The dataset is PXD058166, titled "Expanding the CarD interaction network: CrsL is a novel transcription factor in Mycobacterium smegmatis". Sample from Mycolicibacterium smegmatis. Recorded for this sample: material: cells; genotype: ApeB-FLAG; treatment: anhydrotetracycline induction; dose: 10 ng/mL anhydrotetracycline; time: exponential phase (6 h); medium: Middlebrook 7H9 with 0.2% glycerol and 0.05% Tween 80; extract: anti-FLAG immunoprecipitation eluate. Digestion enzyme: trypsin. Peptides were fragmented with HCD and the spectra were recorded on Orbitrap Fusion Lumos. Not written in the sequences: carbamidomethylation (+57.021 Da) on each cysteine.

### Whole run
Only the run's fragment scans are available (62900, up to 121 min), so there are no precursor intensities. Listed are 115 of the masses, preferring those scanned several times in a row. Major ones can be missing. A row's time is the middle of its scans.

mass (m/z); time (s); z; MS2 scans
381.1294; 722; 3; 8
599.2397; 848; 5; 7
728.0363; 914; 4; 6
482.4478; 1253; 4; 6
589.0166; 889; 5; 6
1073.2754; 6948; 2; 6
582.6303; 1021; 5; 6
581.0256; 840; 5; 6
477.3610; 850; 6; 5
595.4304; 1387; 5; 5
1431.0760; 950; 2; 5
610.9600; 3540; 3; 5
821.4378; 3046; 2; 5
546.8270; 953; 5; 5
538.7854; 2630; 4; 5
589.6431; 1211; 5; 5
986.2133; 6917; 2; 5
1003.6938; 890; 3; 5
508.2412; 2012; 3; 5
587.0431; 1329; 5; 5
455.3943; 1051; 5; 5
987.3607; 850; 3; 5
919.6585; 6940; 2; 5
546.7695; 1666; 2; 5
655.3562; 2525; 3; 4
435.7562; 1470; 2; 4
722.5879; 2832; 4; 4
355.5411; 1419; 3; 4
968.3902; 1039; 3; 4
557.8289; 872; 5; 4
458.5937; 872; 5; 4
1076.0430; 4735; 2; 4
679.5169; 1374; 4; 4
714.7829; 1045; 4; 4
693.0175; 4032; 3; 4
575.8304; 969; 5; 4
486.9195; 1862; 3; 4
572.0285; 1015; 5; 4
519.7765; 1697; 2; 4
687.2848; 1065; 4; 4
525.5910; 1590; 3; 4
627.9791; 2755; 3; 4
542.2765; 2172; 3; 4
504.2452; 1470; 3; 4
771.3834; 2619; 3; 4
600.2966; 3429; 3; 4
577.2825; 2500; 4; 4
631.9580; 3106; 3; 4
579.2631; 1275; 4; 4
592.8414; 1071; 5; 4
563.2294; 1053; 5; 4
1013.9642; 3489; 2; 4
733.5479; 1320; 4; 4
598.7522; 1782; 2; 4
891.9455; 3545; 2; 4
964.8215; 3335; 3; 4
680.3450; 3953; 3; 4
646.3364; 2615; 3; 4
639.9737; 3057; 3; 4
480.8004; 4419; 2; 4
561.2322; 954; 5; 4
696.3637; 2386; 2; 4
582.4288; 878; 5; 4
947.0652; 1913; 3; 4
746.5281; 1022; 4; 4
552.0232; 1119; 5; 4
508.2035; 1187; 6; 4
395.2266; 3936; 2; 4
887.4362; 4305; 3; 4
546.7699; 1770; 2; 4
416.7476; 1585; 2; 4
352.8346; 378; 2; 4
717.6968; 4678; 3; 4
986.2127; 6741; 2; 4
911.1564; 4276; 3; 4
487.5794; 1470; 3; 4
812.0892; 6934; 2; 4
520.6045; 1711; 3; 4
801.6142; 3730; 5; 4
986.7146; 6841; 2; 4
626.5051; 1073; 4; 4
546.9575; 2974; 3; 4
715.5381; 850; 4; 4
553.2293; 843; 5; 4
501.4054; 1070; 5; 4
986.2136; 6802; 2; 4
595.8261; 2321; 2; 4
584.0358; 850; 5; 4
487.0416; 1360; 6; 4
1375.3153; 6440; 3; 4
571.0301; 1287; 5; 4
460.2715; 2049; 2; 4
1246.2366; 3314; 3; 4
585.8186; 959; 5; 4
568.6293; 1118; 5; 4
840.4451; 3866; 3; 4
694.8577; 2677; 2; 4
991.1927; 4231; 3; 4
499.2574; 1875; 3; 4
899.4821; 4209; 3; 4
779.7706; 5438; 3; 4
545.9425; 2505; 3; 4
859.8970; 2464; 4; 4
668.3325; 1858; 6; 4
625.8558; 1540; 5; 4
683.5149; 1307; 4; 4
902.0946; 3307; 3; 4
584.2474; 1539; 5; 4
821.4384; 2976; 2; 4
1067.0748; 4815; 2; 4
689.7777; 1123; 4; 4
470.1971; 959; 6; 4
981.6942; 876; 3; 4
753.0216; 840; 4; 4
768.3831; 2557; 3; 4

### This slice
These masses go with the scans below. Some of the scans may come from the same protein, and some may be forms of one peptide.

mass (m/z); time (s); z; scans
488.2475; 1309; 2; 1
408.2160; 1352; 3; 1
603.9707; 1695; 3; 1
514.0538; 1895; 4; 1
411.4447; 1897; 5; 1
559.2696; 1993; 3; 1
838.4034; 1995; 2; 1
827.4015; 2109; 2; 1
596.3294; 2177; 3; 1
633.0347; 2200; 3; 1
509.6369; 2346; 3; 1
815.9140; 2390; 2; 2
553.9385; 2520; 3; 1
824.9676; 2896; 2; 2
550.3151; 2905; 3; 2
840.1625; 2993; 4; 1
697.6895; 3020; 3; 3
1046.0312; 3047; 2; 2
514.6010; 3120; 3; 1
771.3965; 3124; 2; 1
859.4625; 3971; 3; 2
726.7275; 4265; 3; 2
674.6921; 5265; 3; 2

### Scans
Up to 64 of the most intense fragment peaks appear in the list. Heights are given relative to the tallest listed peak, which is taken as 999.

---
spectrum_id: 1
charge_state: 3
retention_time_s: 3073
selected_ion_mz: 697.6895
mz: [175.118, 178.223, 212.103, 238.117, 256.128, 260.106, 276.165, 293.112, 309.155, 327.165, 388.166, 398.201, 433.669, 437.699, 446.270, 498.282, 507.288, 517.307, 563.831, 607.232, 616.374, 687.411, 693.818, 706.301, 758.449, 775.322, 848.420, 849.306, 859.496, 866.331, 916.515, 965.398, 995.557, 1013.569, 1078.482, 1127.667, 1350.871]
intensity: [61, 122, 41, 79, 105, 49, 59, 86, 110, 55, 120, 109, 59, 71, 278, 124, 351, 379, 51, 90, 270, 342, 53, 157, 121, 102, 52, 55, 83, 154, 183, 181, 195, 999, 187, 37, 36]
Top candidate: YEADQVCVIPGTAAVAGITR (confidence 99%)
Fragment annotation: y1+ (175.118) | y2+ (276.165) | y4+ (446.270) | y5+ (517.307) | y6+ (616.374) | y7+ (687.411) | y8+ (758.449) | y9+ (859.496) | y10+ (916.515) | y11+ (1013.569) | y11++ (507.288) | y12++ (563.831) | b2+ (293.112) | b5+ (607.232) | b6+ (706.301) | b7+ (866.331) | b8+ (965.398) | b9+ (1078.482) | y11-H2O+ (995.557) | y11-H2O++ (498.282) | b7-NH3+ (849.306) | internal PGT-H2O (238.117) | internal PGT (256.128) | internal VC (260.106) | internal PGTA (327.165) | internal QVC (388.166) | internal PGTAA (398.201)

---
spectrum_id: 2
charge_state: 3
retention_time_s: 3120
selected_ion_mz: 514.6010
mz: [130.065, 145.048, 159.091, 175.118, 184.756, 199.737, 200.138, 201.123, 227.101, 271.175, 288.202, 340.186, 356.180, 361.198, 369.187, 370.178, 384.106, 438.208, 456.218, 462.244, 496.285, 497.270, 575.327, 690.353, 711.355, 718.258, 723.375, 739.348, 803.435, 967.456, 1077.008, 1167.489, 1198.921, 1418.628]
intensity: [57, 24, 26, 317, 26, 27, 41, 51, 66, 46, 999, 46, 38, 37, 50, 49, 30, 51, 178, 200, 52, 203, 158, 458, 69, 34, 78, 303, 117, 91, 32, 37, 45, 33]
Top candidate: RPDSPWLDITWR (confidence 99%)
Fragment annotation: y1+ (175.118) | y2+ (361.198) | y3+ (462.244) | y4+ (575.327) | y5+ (690.353) | y6+ (803.435) | b3+ (369.187) | b4+ (456.218) | b6+ (739.348) | b6++ (370.178) | b8+ (967.456) | b4-H2O+ (438.208) | a6+ (711.355) | imm W (159.091)

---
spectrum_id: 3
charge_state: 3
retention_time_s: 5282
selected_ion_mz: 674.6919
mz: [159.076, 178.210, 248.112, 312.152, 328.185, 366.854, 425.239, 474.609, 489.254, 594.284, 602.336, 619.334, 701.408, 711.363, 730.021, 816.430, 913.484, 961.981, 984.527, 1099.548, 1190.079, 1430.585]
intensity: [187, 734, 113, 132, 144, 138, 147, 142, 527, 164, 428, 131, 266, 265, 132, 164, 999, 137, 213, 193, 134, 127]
Top candidate: DASGPLAVVLDAPDVLWAGR (confidence 90%)
Fragment annotation: y4+ (489.254) | y5+ (602.336) | y6+ (701.408) | y7+ (816.430) | y8+ (913.484) | y9+ (984.527) | y10+ (1099.548) | b8+ (711.363) | b7-H2O+ (594.284) | a2+ (159.076) | internal PDV (312.152) | internal VLD (328.185) | internal PDVL (425.239)

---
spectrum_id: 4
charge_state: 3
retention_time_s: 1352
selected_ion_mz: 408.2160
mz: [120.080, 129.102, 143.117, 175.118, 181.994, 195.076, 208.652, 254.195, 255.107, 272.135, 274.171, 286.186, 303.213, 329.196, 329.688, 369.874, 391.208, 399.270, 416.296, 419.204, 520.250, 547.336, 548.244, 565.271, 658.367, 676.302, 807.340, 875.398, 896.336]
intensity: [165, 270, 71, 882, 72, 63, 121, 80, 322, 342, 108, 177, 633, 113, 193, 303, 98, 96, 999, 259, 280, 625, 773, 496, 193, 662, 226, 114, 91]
Top candidate: DRFEQMLKR (confidence 99%)
Fragment annotation: y1+ (175.118) | y2+ (303.213) | y3+ (416.296) | y3++ (208.652) | y4+ (547.336) | y4++ (274.171) | y8+++ (369.874) | b2+ (272.135) | b3+ (419.204) | b4+ (548.244) | b5+ (676.302) | b6+ (807.340) | y2-NH3+ (286.186) | y3-NH3+ (399.270) | y5-NH3+ (658.367) | y5-NH3++ (329.688) | b2-NH3+ (255.107) | a3+ (391.208) | a4+ (520.250) | imm F (120.080)

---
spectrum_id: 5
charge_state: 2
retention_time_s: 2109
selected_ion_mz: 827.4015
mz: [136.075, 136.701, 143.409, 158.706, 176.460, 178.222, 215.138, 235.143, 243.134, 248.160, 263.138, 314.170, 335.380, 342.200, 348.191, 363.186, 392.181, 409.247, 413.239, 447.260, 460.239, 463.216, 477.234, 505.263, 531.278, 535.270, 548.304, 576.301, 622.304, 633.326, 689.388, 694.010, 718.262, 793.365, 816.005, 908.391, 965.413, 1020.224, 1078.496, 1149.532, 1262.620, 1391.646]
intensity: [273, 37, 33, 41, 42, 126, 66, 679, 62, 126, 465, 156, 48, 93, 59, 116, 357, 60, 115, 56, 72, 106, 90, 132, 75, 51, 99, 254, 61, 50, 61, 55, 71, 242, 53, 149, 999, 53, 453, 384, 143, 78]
Top candidate: YVELAIGDGNSTADTK (confidence 99%)
Fragment annotation: y2+ (248.160) | y3+ (363.186) | y5+ (535.270) | y6+ (622.304) | y8+ (793.365) | y9+ (908.391) | y10+ (965.413) | y11+ (1078.496) | y12+ (1149.532) | y13+ (1262.620) | b2+ (263.138) | b3+ (392.181) | b4+ (505.263) | b5+ (576.301) | b6+ (689.388) | a2+ (235.143) | a5+ (548.304) | internal EL-CO (215.138) | internal EL (243.134) | internal ELA (314.170) | internal VEL (342.200) | internal VELA (413.239) | imm Y (136.075)

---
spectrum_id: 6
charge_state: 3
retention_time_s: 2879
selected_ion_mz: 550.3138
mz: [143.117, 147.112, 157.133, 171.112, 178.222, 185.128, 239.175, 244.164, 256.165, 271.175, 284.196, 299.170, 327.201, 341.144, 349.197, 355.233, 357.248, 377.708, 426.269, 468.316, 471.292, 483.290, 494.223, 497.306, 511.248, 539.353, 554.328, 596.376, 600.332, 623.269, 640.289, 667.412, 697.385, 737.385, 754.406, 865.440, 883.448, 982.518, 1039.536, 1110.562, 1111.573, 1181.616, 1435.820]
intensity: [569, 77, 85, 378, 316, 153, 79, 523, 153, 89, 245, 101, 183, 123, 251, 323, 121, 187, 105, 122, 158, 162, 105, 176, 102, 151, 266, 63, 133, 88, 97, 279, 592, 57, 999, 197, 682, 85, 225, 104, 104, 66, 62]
Top candidate: AVLAIAAGVEGPENLPK (confidence 99%)
Fragment annotation: y1+ (147.112) | y2+ (244.164) | y3+ (357.248) | y4+ (471.292) | y5+ (600.332) | y6+ (697.385) | y6++ (349.197) | y7+ (754.406) | y7++ (377.708) | y8+ (883.448) | y9+ (982.518) | y10+ (1039.536) | y12+ (1181.616) | b2+ (171.112) | b3+ (284.196) | b4+ (355.233) | b5+ (468.316) | b6+ (539.353) | b8+ (667.412) | y7-NH3+ (737.385) | y8-H2O+ (865.440) | a2+ (143.117) | internal LA-CO (157.133) | internal LA (185.128) | internal AIA (256.165) | internal AAGV (299.170) | internal AIAA (327.201) | internal PEN (341.144)

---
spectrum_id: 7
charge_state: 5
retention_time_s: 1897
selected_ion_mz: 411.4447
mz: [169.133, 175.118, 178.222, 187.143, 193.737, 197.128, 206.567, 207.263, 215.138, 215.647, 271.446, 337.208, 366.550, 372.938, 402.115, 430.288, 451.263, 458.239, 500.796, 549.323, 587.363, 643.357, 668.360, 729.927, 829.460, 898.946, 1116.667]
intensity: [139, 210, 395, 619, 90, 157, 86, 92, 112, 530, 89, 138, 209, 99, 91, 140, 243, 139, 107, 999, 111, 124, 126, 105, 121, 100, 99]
Top candidate: TLGKPVNFVPVIDKDVRR (confidence 90%)
Fragment annotation: y1+ (175.118) | y3+ (430.288) | y3++ (215.647) | y5++ (337.208) | y7++ (451.263) | y8++ (500.796) | y9++ (549.323) | y9+++ (366.550) | b2+ (215.138) | b2-H2O+ (197.128) | a2+ (187.143) | internal PVNF (458.239) | internal PVIDKD (668.360)

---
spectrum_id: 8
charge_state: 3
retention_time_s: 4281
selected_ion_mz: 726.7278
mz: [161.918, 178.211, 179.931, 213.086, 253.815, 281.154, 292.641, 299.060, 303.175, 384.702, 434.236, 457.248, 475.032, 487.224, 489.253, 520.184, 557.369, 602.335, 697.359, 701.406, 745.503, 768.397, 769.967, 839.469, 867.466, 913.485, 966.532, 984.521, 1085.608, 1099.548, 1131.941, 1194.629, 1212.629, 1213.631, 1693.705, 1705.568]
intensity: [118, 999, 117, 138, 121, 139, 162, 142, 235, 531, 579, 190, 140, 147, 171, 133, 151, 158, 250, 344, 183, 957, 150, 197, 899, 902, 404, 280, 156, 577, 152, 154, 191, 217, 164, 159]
Relative to scan 3, this peptide measures about 156.11 Da heavier. The peaks in common include that scan's y4+, y5+, y6+, y8+, y9+ and y10+. Moved by the same mass: scan 3's b8+ to 867.466 (b9+ here).
Top candidate: RDASGPLAVVLDAPDVLWAGR (confidence 99%)
Fragment annotation: y3+ (303.175) | y4+ (489.253) | y5+ (602.335) | y6+ (701.406) | y8+ (913.485) | y8++ (457.248) | y9+ (984.521) | y10+ (1099.548) | y11+ (1212.629) | b5+ (487.224) | b6++ (292.641) | b7+ (697.359) | b8+ (768.397) | b8++ (384.702) | b9+ (867.466) | b9++ (434.236) | b10+ (966.532) | a9+ (839.469) | internal PD (213.086) | y11+ isotope (1213.631)

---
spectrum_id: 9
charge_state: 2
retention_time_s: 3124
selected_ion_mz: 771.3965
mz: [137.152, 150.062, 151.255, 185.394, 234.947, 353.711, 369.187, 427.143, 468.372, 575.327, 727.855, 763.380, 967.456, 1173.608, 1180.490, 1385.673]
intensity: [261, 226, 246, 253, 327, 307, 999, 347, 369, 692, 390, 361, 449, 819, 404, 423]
Same neutral mass as scan 2, in a different charge state and at about the same time. The peaks in common include that scan's b3+, b8+ and y4+.
Top candidate: RPDSPWLDITWR (confidence 90%)
Fragment annotation: y4+ (575.327) | y9+ (1173.608) | y11+ (1385.673) | b3+ (369.187) | b8+ (967.456)

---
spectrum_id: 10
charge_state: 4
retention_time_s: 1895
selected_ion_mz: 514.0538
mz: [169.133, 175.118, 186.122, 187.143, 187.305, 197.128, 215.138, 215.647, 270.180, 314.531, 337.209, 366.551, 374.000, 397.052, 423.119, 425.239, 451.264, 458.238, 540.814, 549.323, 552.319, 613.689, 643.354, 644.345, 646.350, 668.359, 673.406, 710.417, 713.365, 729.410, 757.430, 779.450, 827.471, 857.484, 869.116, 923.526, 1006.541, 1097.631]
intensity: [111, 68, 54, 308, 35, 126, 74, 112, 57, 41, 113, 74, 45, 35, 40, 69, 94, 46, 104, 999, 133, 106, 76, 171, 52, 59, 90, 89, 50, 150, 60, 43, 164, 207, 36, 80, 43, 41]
The same neutral mass as scan 7, at another charge and at about the same time. Shared peaks include scan 7's b2+, y1+, y3++, y5++, y7++, y9++ and y9+++.
Top candidate: TLGKPVNFVPVIDKDVRR (confidence 99%)
Fragment annotation: y1+ (175.118) | y3++ (215.647) | y5+ (673.406) | y5++ (337.209) | y7++ (451.264) | y9+ (1097.631) | y9++ (549.323) | y9+++ (366.551) | y12++ (729.410) | y14++ (827.471) | y16+++ (613.689) | b2+ (215.138) | b7+ (710.417) | b8+ (857.484) | y9-NH3++ (540.814) | b2-H2O+ (197.128) | a2+ (187.143) | internal GK (186.122) | internal PVID (425.239) | internal PVNF (458.238) | internal PVIDKD (668.359)

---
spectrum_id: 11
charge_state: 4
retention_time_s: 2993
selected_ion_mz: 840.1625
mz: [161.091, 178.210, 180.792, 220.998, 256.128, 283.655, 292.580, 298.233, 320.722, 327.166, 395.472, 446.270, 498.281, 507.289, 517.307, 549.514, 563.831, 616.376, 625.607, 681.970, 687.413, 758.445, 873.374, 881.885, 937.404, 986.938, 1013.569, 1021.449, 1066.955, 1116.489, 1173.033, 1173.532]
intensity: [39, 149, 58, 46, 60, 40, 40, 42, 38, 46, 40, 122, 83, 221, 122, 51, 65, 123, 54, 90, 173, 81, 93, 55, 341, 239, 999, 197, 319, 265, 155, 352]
Compared with scan 1, the neutral mass is about 1266.57 Da heavier. The peaks in common include that scan's y4+, y5+, y6+, y7+, y8+, y11+, y11++ and y12++.
Top candidate: SDSLWQAHDARYEADQVCVIPGTAAVAGITR (confidence 90%)
Fragment annotation: y4+ (446.270) | y5+ (517.307) | y6+ (616.376) | y7+ (687.413) | y8+ (758.445) | y11+ (1013.569) | y11++ (507.289) | y12++ (563.831) | b15++ (873.374) | b16++ (937.404) | b17++ (986.938) | b18++ (1066.955) | b19++ (1116.489) | b20++ (1173.033) | y11-H2O++ (498.281) | internal PGT (256.128) | internal PGTA (327.166) | b20++ isotope (1173.532)

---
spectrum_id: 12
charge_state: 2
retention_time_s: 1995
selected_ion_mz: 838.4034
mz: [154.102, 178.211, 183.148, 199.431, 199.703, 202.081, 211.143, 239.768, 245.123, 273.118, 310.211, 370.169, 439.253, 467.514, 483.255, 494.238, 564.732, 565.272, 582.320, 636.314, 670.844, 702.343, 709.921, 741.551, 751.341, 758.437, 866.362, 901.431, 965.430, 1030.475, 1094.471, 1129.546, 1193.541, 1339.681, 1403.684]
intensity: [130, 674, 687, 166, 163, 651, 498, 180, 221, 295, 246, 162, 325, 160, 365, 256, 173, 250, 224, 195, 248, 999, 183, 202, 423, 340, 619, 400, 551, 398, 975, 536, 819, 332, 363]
Top candidate: SGGAPIVEVDDAATAM[Oxidation]R (confidence 99%)
Fragment annotation: y4+ (494.238) | y5+ (565.272) | y6+ (636.314) | y7+ (751.341) | y8+ (866.362) | y9+ (965.430) | y10+ (1094.471) | y11+ (1193.541) | y13+ (1403.684) | y13++ (702.343) | b3+ (202.081) | b4+ (273.118) | b5+ (370.169) | b6+ (483.255) | b7+ (582.320) | y9-CH4SO+ (901.431) | y10-CH4SO+ (1030.475) | y11-CH4SO+ (1129.546) | y13-CH4SO+ (1339.681) | a4+ (245.123) | internal PI-CO (183.148) | internal PI (211.143) | internal PIV (310.211) | internal PIVE (439.253)

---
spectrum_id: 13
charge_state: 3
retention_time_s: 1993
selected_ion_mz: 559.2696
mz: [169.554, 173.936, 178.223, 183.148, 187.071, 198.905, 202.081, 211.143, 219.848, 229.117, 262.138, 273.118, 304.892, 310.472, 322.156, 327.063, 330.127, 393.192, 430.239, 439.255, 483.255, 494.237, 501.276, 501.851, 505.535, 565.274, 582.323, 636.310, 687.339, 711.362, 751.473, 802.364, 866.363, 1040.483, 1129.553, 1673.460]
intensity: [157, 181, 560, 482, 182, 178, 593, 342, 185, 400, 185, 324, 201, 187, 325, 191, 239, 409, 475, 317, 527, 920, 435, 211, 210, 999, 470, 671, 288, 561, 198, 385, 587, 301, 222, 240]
The same neutral mass as scan 12, at another charge and at about the same time. Shared peaks include that scan's b3+, b4+, b6+, b7+, y4+, y5+, y6+ and y8+.
Top candidate: SGGAPIVEVDDAATAM[Oxidation]R (confidence 99%)
Fragment annotation: y2+ (322.156) | y3+ (393.192) | y4+ (494.237) | y5+ (565.274) | y6+ (636.310) | y8+ (866.363) | b3+ (202.081) | b4+ (273.118) | b6+ (483.255) | b7+ (582.323) | b8+ (711.362) | b11+ (1040.483) | y4-CH4SO+ (430.239) | y5-CH4SO+ (501.276) | y7-CH4SO+ (687.339) | y8-CH4SO+ (802.364) | internal PI-CO (183.148) | internal DA (187.071) | internal PI (211.143) | internal VE (229.117) | internal VDD (330.127) | internal PIVE (439.255)

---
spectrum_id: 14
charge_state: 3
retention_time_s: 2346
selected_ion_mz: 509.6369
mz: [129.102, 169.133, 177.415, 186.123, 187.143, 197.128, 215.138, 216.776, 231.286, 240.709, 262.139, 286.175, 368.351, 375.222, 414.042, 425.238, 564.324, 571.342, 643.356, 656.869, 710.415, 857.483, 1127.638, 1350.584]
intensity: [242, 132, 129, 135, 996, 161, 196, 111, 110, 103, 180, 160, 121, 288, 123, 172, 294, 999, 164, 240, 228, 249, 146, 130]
Relative to scan 10, this peptide measures about 526.30 Da lighter. Recurring here: that scan's b2+, b7+ and b8+. Shifted by that mass, divided by the ion's charge: scan 10's y9+ to 571.342 (y5+ here), y9++ to 286.175 (y5++ here), y14++ to 564.324 (y10++ here).
Top candidate: TLGKPVNFVPVIDK (confidence 99%)
Fragment annotation: y2+ (262.139) | y3+ (375.222) | y5+ (571.342) | y5++ (286.175) | y10+ (1127.638) | y10++ (564.324) | b2+ (215.138) | b7+ (710.415) | b8+ (857.483) | y1-H2O+ (129.102) | b2-H2O+ (197.128) | a2+ (187.143) | internal GK (186.123) | internal PVID (425.238)

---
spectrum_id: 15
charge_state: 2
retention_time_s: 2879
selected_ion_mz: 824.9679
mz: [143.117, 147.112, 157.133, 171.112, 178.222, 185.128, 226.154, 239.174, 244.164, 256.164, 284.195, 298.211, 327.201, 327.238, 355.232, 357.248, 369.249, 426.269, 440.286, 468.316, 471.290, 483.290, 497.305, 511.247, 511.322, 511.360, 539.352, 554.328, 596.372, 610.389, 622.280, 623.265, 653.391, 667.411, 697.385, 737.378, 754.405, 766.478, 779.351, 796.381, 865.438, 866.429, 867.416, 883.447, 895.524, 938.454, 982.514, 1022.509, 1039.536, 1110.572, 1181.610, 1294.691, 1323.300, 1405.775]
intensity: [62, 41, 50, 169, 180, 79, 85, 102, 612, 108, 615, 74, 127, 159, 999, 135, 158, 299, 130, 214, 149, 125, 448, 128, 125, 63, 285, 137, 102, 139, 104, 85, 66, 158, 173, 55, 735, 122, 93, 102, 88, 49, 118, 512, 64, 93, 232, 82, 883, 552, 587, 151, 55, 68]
Same neutral mass as scan 6, at another charge and at about the same time. Shared peaks include scan 6's y3+, y4+, y6+, y7+, y8+, y9+, y10+ and y12+.
Top candidate: AVLAIAAGVEGPENLPK (confidence 99%)
Fragment annotation: y1+ (147.112) | y2+ (244.164) | y3+ (357.248) | y4+ (471.290) | y6+ (697.385) | y7+ (754.405) | y8+ (883.447) | y9+ (982.514) | y10+ (1039.536) | y11+ (1110.572) | y12+ (1181.610) | y13+ (1294.691) | b2+ (171.112) | b3+ (284.195) | b4+ (355.232) | b5+ (468.316) | b6+ (539.352) | b7+ (610.389) | b8+ (667.411) | b9+ (766.478) | b10+ (895.524) | y2-H2O+ (226.154) | y7-NH3+ (737.378) | y8-H2O+ (865.438) | y8-NH3+ (866.429) | y10-NH3+ (1022.509) | a2+ (143.117) | a4+ (327.238) | a6+ (511.360) | internal LA-CO (157.133) | internal LA (185.128) | internal AIA (256.164) | internal LAI (298.211) | internal AIAA (327.201) | internal LAIA (369.249)

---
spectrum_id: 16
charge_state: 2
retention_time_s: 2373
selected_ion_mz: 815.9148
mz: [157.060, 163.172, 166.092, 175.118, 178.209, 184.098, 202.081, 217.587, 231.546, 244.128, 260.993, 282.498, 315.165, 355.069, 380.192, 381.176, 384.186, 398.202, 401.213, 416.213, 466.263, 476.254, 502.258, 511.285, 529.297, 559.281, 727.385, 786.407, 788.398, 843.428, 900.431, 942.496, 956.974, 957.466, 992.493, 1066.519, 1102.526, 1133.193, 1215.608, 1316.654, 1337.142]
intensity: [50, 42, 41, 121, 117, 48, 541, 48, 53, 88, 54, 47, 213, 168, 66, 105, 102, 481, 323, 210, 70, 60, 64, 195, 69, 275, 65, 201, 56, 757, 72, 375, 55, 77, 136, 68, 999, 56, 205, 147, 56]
Top candidate: SNITICVGGGIGTPER (confidence 99%)
Fragment annotation: y1+ (175.118) | y3+ (401.213) | y4+ (502.258) | y5+ (559.281) | y8+ (786.407) | y9+ (843.428) | y10+ (942.496) | y11+ (1102.526) | y12+ (1215.608) | y13+ (1316.654) | b2+ (202.081) | b3+ (315.165) | b4+ (416.213) | b5+ (529.297) | b7+ (788.398) | y3-NH3+ (384.186) | b4-H2O+ (398.202) | b5-H2O+ (511.285)

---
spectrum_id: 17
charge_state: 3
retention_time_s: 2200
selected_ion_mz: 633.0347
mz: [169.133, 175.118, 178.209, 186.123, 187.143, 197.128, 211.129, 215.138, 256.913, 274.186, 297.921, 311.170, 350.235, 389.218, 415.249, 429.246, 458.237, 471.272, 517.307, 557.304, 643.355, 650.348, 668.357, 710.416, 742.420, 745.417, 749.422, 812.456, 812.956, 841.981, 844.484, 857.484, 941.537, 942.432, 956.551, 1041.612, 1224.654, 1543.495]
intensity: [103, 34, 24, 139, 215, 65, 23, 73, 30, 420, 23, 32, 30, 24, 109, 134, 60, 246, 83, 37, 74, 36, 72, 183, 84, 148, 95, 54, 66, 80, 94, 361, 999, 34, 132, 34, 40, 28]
Relative to scan 10, this peptide measures about 156.10 Da lighter. The peaks in common include that scan's b2+, b7+, b8+ and y1+. Moved by the same mass, divided by the ion's charge: scan 10's y5+ to 517.307 (y4+ here), y9+ to 941.537 (y8+ here), y9++ to 471.272 (y8++ here), y14++ to 749.422 (y13++ here).
Top candidate: TLGKPVNFVPVIDKDVR (confidence 99%)
Fragment annotation: y1+ (175.118) | y2+ (274.186) | y4+ (517.307) | y6+ (745.417) | y7+ (844.484) | y8+ (941.537) | y8++ (471.272) | y13++ (749.422) | y15++ (841.981) | b2+ (215.138) | b7+ (710.416) | b8+ (857.484) | b8++ (429.246) | b9+ (956.551) | b15++ (812.456) | b2-H2O+ (197.128) | a2+ (187.143) | internal GK (186.123) | internal PVN (311.170) | internal PVNF (458.237) | internal PVNFV (557.304) | internal PVIDKD (668.357) | b15++ isotope (812.956)

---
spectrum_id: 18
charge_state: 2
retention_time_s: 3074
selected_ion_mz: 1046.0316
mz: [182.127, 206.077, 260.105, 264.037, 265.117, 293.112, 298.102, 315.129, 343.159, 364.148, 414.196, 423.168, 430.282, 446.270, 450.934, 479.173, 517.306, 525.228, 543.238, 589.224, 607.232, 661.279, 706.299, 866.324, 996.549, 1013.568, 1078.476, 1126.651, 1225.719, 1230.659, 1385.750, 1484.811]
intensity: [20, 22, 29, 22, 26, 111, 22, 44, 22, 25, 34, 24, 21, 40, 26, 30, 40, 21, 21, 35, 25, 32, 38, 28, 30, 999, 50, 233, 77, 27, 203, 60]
The same neutral mass as scan 1, in a different charge state and at about the same time. Shared peaks include scan 1's b2+, b5+, b6+, b7+, b9+, y4+, y5+ and y11+.
Top candidate: YEADQVCVIPGTAAVAGITR (confidence 99%)
Fragment annotation: y4+ (446.270) | y5+ (517.306) | y11+ (1013.568) | y12+ (1126.651) | y13+ (1225.719) | y14+ (1385.750) | y15+ (1484.811) | b2+ (293.112) | b3+ (364.148) | b4+ (479.173) | b5+ (607.232) | b6+ (706.299) | b7+ (866.324) | b9+ (1078.476) | y11-NH3+ (996.549) | b5-H2O+ (589.224) | a2+ (265.117) | internal VC (260.105) | internal ADQ (315.129) | internal DQV (343.159) | internal ADQV (414.196)

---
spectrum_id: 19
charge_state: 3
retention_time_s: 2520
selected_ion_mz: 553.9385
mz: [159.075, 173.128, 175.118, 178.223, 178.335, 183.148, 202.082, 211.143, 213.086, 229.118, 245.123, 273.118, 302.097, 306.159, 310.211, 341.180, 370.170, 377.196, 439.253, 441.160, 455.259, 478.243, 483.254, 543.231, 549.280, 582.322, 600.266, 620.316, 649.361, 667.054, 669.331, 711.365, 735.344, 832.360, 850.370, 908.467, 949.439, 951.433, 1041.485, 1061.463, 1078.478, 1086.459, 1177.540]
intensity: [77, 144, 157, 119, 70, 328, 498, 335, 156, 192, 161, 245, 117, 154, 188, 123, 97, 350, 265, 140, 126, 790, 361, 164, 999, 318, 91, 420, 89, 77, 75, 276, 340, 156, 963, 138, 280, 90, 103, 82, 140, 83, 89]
Relative to scan 13, this peptide measures about 15.99 Da lighter. Recurring here: scan 13's b3+, b4+, b6+, b7+ and b8+. Shifted by that mass: that scan's y2+ to 306.159, y3+ to 377.196, y4+ to 478.243, y5+ to 549.280, y6+ to 620.316.
Top candidate: SGGAPIVEVDDAATAMR (confidence 99%)
Fragment annotation: y1+ (175.118) | y2+ (306.159) | y3+ (377.196) | y4+ (478.243) | y5+ (549.280) | y6+ (620.316) | y7+ (735.344) | y8+ (850.370) | y9+ (949.439) | y10+ (1078.478) | y11+ (1177.540) | b3+ (202.082) | b4+ (273.118) | b5+ (370.170) | b6+ (483.254) | b7+ (582.322) | b8+ (711.365) | y8-H2O+ (832.360) | y10-NH3+ (1061.463) | a4+ (245.123) | a6+ (455.259) | internal PI-CO (183.148) | internal PI (211.143) | internal VE (229.118) | internal DDA (302.097) | internal PIV (310.211) | internal PIVE (439.253)

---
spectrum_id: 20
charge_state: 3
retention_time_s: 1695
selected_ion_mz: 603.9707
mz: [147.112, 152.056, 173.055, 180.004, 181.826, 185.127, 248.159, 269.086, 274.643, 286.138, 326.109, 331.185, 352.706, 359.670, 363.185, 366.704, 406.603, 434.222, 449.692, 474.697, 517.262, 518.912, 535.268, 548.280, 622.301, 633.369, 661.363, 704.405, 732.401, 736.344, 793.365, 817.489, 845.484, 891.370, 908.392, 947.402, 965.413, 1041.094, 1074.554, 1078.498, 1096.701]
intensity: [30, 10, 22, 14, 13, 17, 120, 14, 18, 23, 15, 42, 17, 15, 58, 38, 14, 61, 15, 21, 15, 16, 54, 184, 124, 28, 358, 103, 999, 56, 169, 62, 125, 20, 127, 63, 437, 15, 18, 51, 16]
Relative to scan 5, this peptide measures about 156.10 Da heavier. The peaks in common include scan 5's y2+, y3+, y5+, y6+, y8+, y9+, y10+ and y11+. Shifted by that mass: that scan's b3+ to 548.280 (b4+ here), b4+ to 661.363 (b5+ here), b5+ to 732.401 (b6+ here), b6+ to 845.484 (b7+ here).
Top candidate: RYVELAIGDGNSTADTK (confidence 99%)
Fragment annotation: y1+ (147.112) | y2+ (248.159) | y3+ (363.185) | y4+ (434.222) | y5+ (535.268) | y6+ (622.301) | y7+ (736.344) | y8+ (793.365) | y9+ (908.392) | y10+ (965.413) | y11+ (1078.498) | b4+ (548.280) | b4++ (274.643) | b5+ (661.363) | b5++ (331.185) | b6+ (732.401) | b6++ (366.704) | b7+ (845.484) | b10+ (1074.554) | y5-H2O+ (517.262) | y7-H2O++ (359.670) | y9-NH3+ (891.370) | y10-H2O+ (947.402) | y10-NH3++ (474.697) | a5+ (633.369) | a6+ (704.405) | a7+ (817.489) | internal GD (173.055) | internal LA (185.127) | internal IGD (286.138)

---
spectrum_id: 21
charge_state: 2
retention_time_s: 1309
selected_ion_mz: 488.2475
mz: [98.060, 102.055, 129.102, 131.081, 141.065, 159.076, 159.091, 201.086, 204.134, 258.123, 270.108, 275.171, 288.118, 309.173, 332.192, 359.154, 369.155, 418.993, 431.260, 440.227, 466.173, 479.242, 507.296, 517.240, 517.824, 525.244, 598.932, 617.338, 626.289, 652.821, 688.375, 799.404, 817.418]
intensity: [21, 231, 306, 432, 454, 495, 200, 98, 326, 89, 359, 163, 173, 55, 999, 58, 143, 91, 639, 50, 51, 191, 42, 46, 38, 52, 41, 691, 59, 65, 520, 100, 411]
Top candidate: GTEAWVGAGK (confidence 99%)
Fragment annotation: y2+ (204.134) | y3+ (275.171) | y4+ (332.192) | y5+ (431.260) | y6+ (617.338) | y6++ (309.173) | y7+ (688.375) | y8+ (817.418) | b2+ (159.076) | b3+ (288.118) | b4+ (359.154) | y1-H2O+ (129.102) | y8-H2O+ (799.404) | b2-H2O+ (141.065) | b3-H2O+ (270.108) | b6-H2O+ (626.289) | a2+ (131.081) | p-H2O++ (479.242) | internal EA (201.086) | internal AW (258.123) | imm E (102.055) | imm W (159.091)

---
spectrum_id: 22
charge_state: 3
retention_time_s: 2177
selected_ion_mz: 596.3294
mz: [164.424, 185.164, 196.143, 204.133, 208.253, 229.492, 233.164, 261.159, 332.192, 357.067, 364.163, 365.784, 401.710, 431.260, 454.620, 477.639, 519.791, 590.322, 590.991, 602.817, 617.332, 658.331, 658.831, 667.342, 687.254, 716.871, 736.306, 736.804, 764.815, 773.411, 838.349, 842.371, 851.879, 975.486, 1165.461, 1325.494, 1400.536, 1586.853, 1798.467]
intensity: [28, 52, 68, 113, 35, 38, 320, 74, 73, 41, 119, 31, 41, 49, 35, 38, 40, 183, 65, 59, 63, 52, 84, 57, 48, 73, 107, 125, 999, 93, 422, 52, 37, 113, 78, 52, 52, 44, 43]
Compared with scan 21, this peptide measures about 811.49 Da heavier. Recurring here: scan 21's y2+, y4+, y5+ and y6+.
Top candidate: QLLVETKGTEAWVGAGK (confidence 99%)
Fragment annotation: y2+ (204.133) | y4+ (332.192) | y5+ (431.260) | y6+ (617.332) | y10+ (975.486) | y12++ (602.817) | y13++ (667.342) | y14++ (716.871) | y15++ (773.411) | y13-H2O++ (658.331) | y13-NH3++ (658.831) | p-H2O+++ (590.322)

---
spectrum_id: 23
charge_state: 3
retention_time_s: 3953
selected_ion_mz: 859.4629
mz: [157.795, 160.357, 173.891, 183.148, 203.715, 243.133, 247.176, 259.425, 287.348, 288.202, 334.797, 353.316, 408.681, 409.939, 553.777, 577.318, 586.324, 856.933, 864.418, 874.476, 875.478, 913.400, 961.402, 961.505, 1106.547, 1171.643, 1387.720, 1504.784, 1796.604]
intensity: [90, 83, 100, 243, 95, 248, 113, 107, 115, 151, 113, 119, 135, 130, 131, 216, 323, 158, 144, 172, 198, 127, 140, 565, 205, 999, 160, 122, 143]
Top candidate: LEVADDQHVVLSVPLSGTWIEIR (confidence 90%)
Fragment annotation: y2+ (288.202) | y7+ (874.476) | y8+ (961.505) | y10+ (1171.643) | y10++ (586.324) | b2+ (243.133) | b10+ (1106.547) | b10++ (553.777) | y10-H2O++ (577.318) | b13-H2O+ (1387.720)

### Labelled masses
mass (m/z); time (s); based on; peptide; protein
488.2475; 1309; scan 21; GTEAWVGAGK; Fatty acid synthase (I7GCU8)
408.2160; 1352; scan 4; DRFEQMLKR; Fatty acid synthase (I7GCU8)
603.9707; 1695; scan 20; RYVELAIGDGNSTADTK; Fatty acid synthase (I7GCU8)
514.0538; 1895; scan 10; TLGKPVNFVPVIDKDVRR; Fatty acid synthase (I7GCU8)
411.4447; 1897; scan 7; TLGKPVNFVPVIDKDVRR; Fatty acid synthase (I7GCU8)
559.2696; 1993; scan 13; SGGAPIVEVDDAATAM[Oxidation]R; Fatty acid synthase (I7GCU8)
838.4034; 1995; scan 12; SGGAPIVEVDDAATAM[Oxidation]R; Fatty acid synthase (I7GCU8)
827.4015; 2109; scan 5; YVELAIGDGNSTADTK; Fatty acid synthase (I7GCU8)
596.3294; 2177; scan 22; QLLVETKGTEAWVGAGK; Fatty acid synthase (I7GCU8)
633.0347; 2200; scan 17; TLGKPVNFVPVIDKDVR; Fatty acid synthase (I7GCU8)
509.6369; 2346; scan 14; TLGKPVNFVPVIDK; Fatty acid synthase (I7GCU8)
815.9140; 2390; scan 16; SNITICVGGGIGTPER; Fatty acid synthase (I7GCU8)
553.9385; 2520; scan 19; SGGAPIVEVDDAATAMR; Fatty acid synthase (I7GCU8)
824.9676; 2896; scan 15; AVLAIAAGVEGPENLPK; Fatty acid synthase (I7GCU8)
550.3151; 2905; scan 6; AVLAIAAGVEGPENLPK; Fatty acid synthase (I7GCU8)
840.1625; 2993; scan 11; SDSLWQAHDARYEADQVCVIPGTAAVAGITR; Fatty acid synthase (I7GCU8)
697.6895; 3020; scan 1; YEADQVCVIPGTAAVAGITR; Fatty acid synthase (I7GCU8)
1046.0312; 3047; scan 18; YEADQVCVIPGTAAVAGITR; Fatty acid synthase (I7GCU8)
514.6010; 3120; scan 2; RPDSPWLDITWR; Fatty acid synthase (I7GCU8)
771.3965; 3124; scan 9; RPDSPWLDITWR; Fatty acid synthase (I7GCU8)
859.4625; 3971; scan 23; LEVADDQHVVLSVPLSGTWIEIR; Fatty acid synthase (I7GCU8)
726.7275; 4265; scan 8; RDASGPLAVVLDAPDVLWAGR; Fatty acid synthase (I7GCU8)
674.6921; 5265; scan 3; DASGPLAVVLDAPDVLWAGR; Fatty acid synthase (I7GCU8)

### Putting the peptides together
- Scans 1, 2, 3, 4, 5, 6, 7, 8, 9, 10, 11, 12, 13, 14, 15, 16, 17, 18, 19, 20, 21, 22 and 23: 17 peptides of Fatty acid synthase (MSMEI_4637, I7GCU8). These scans cover residues 605-620, 663-679, 752-789, 852-869, 873-903, 941-961, 996-1018 and 1027-1060 of its 3089 residues.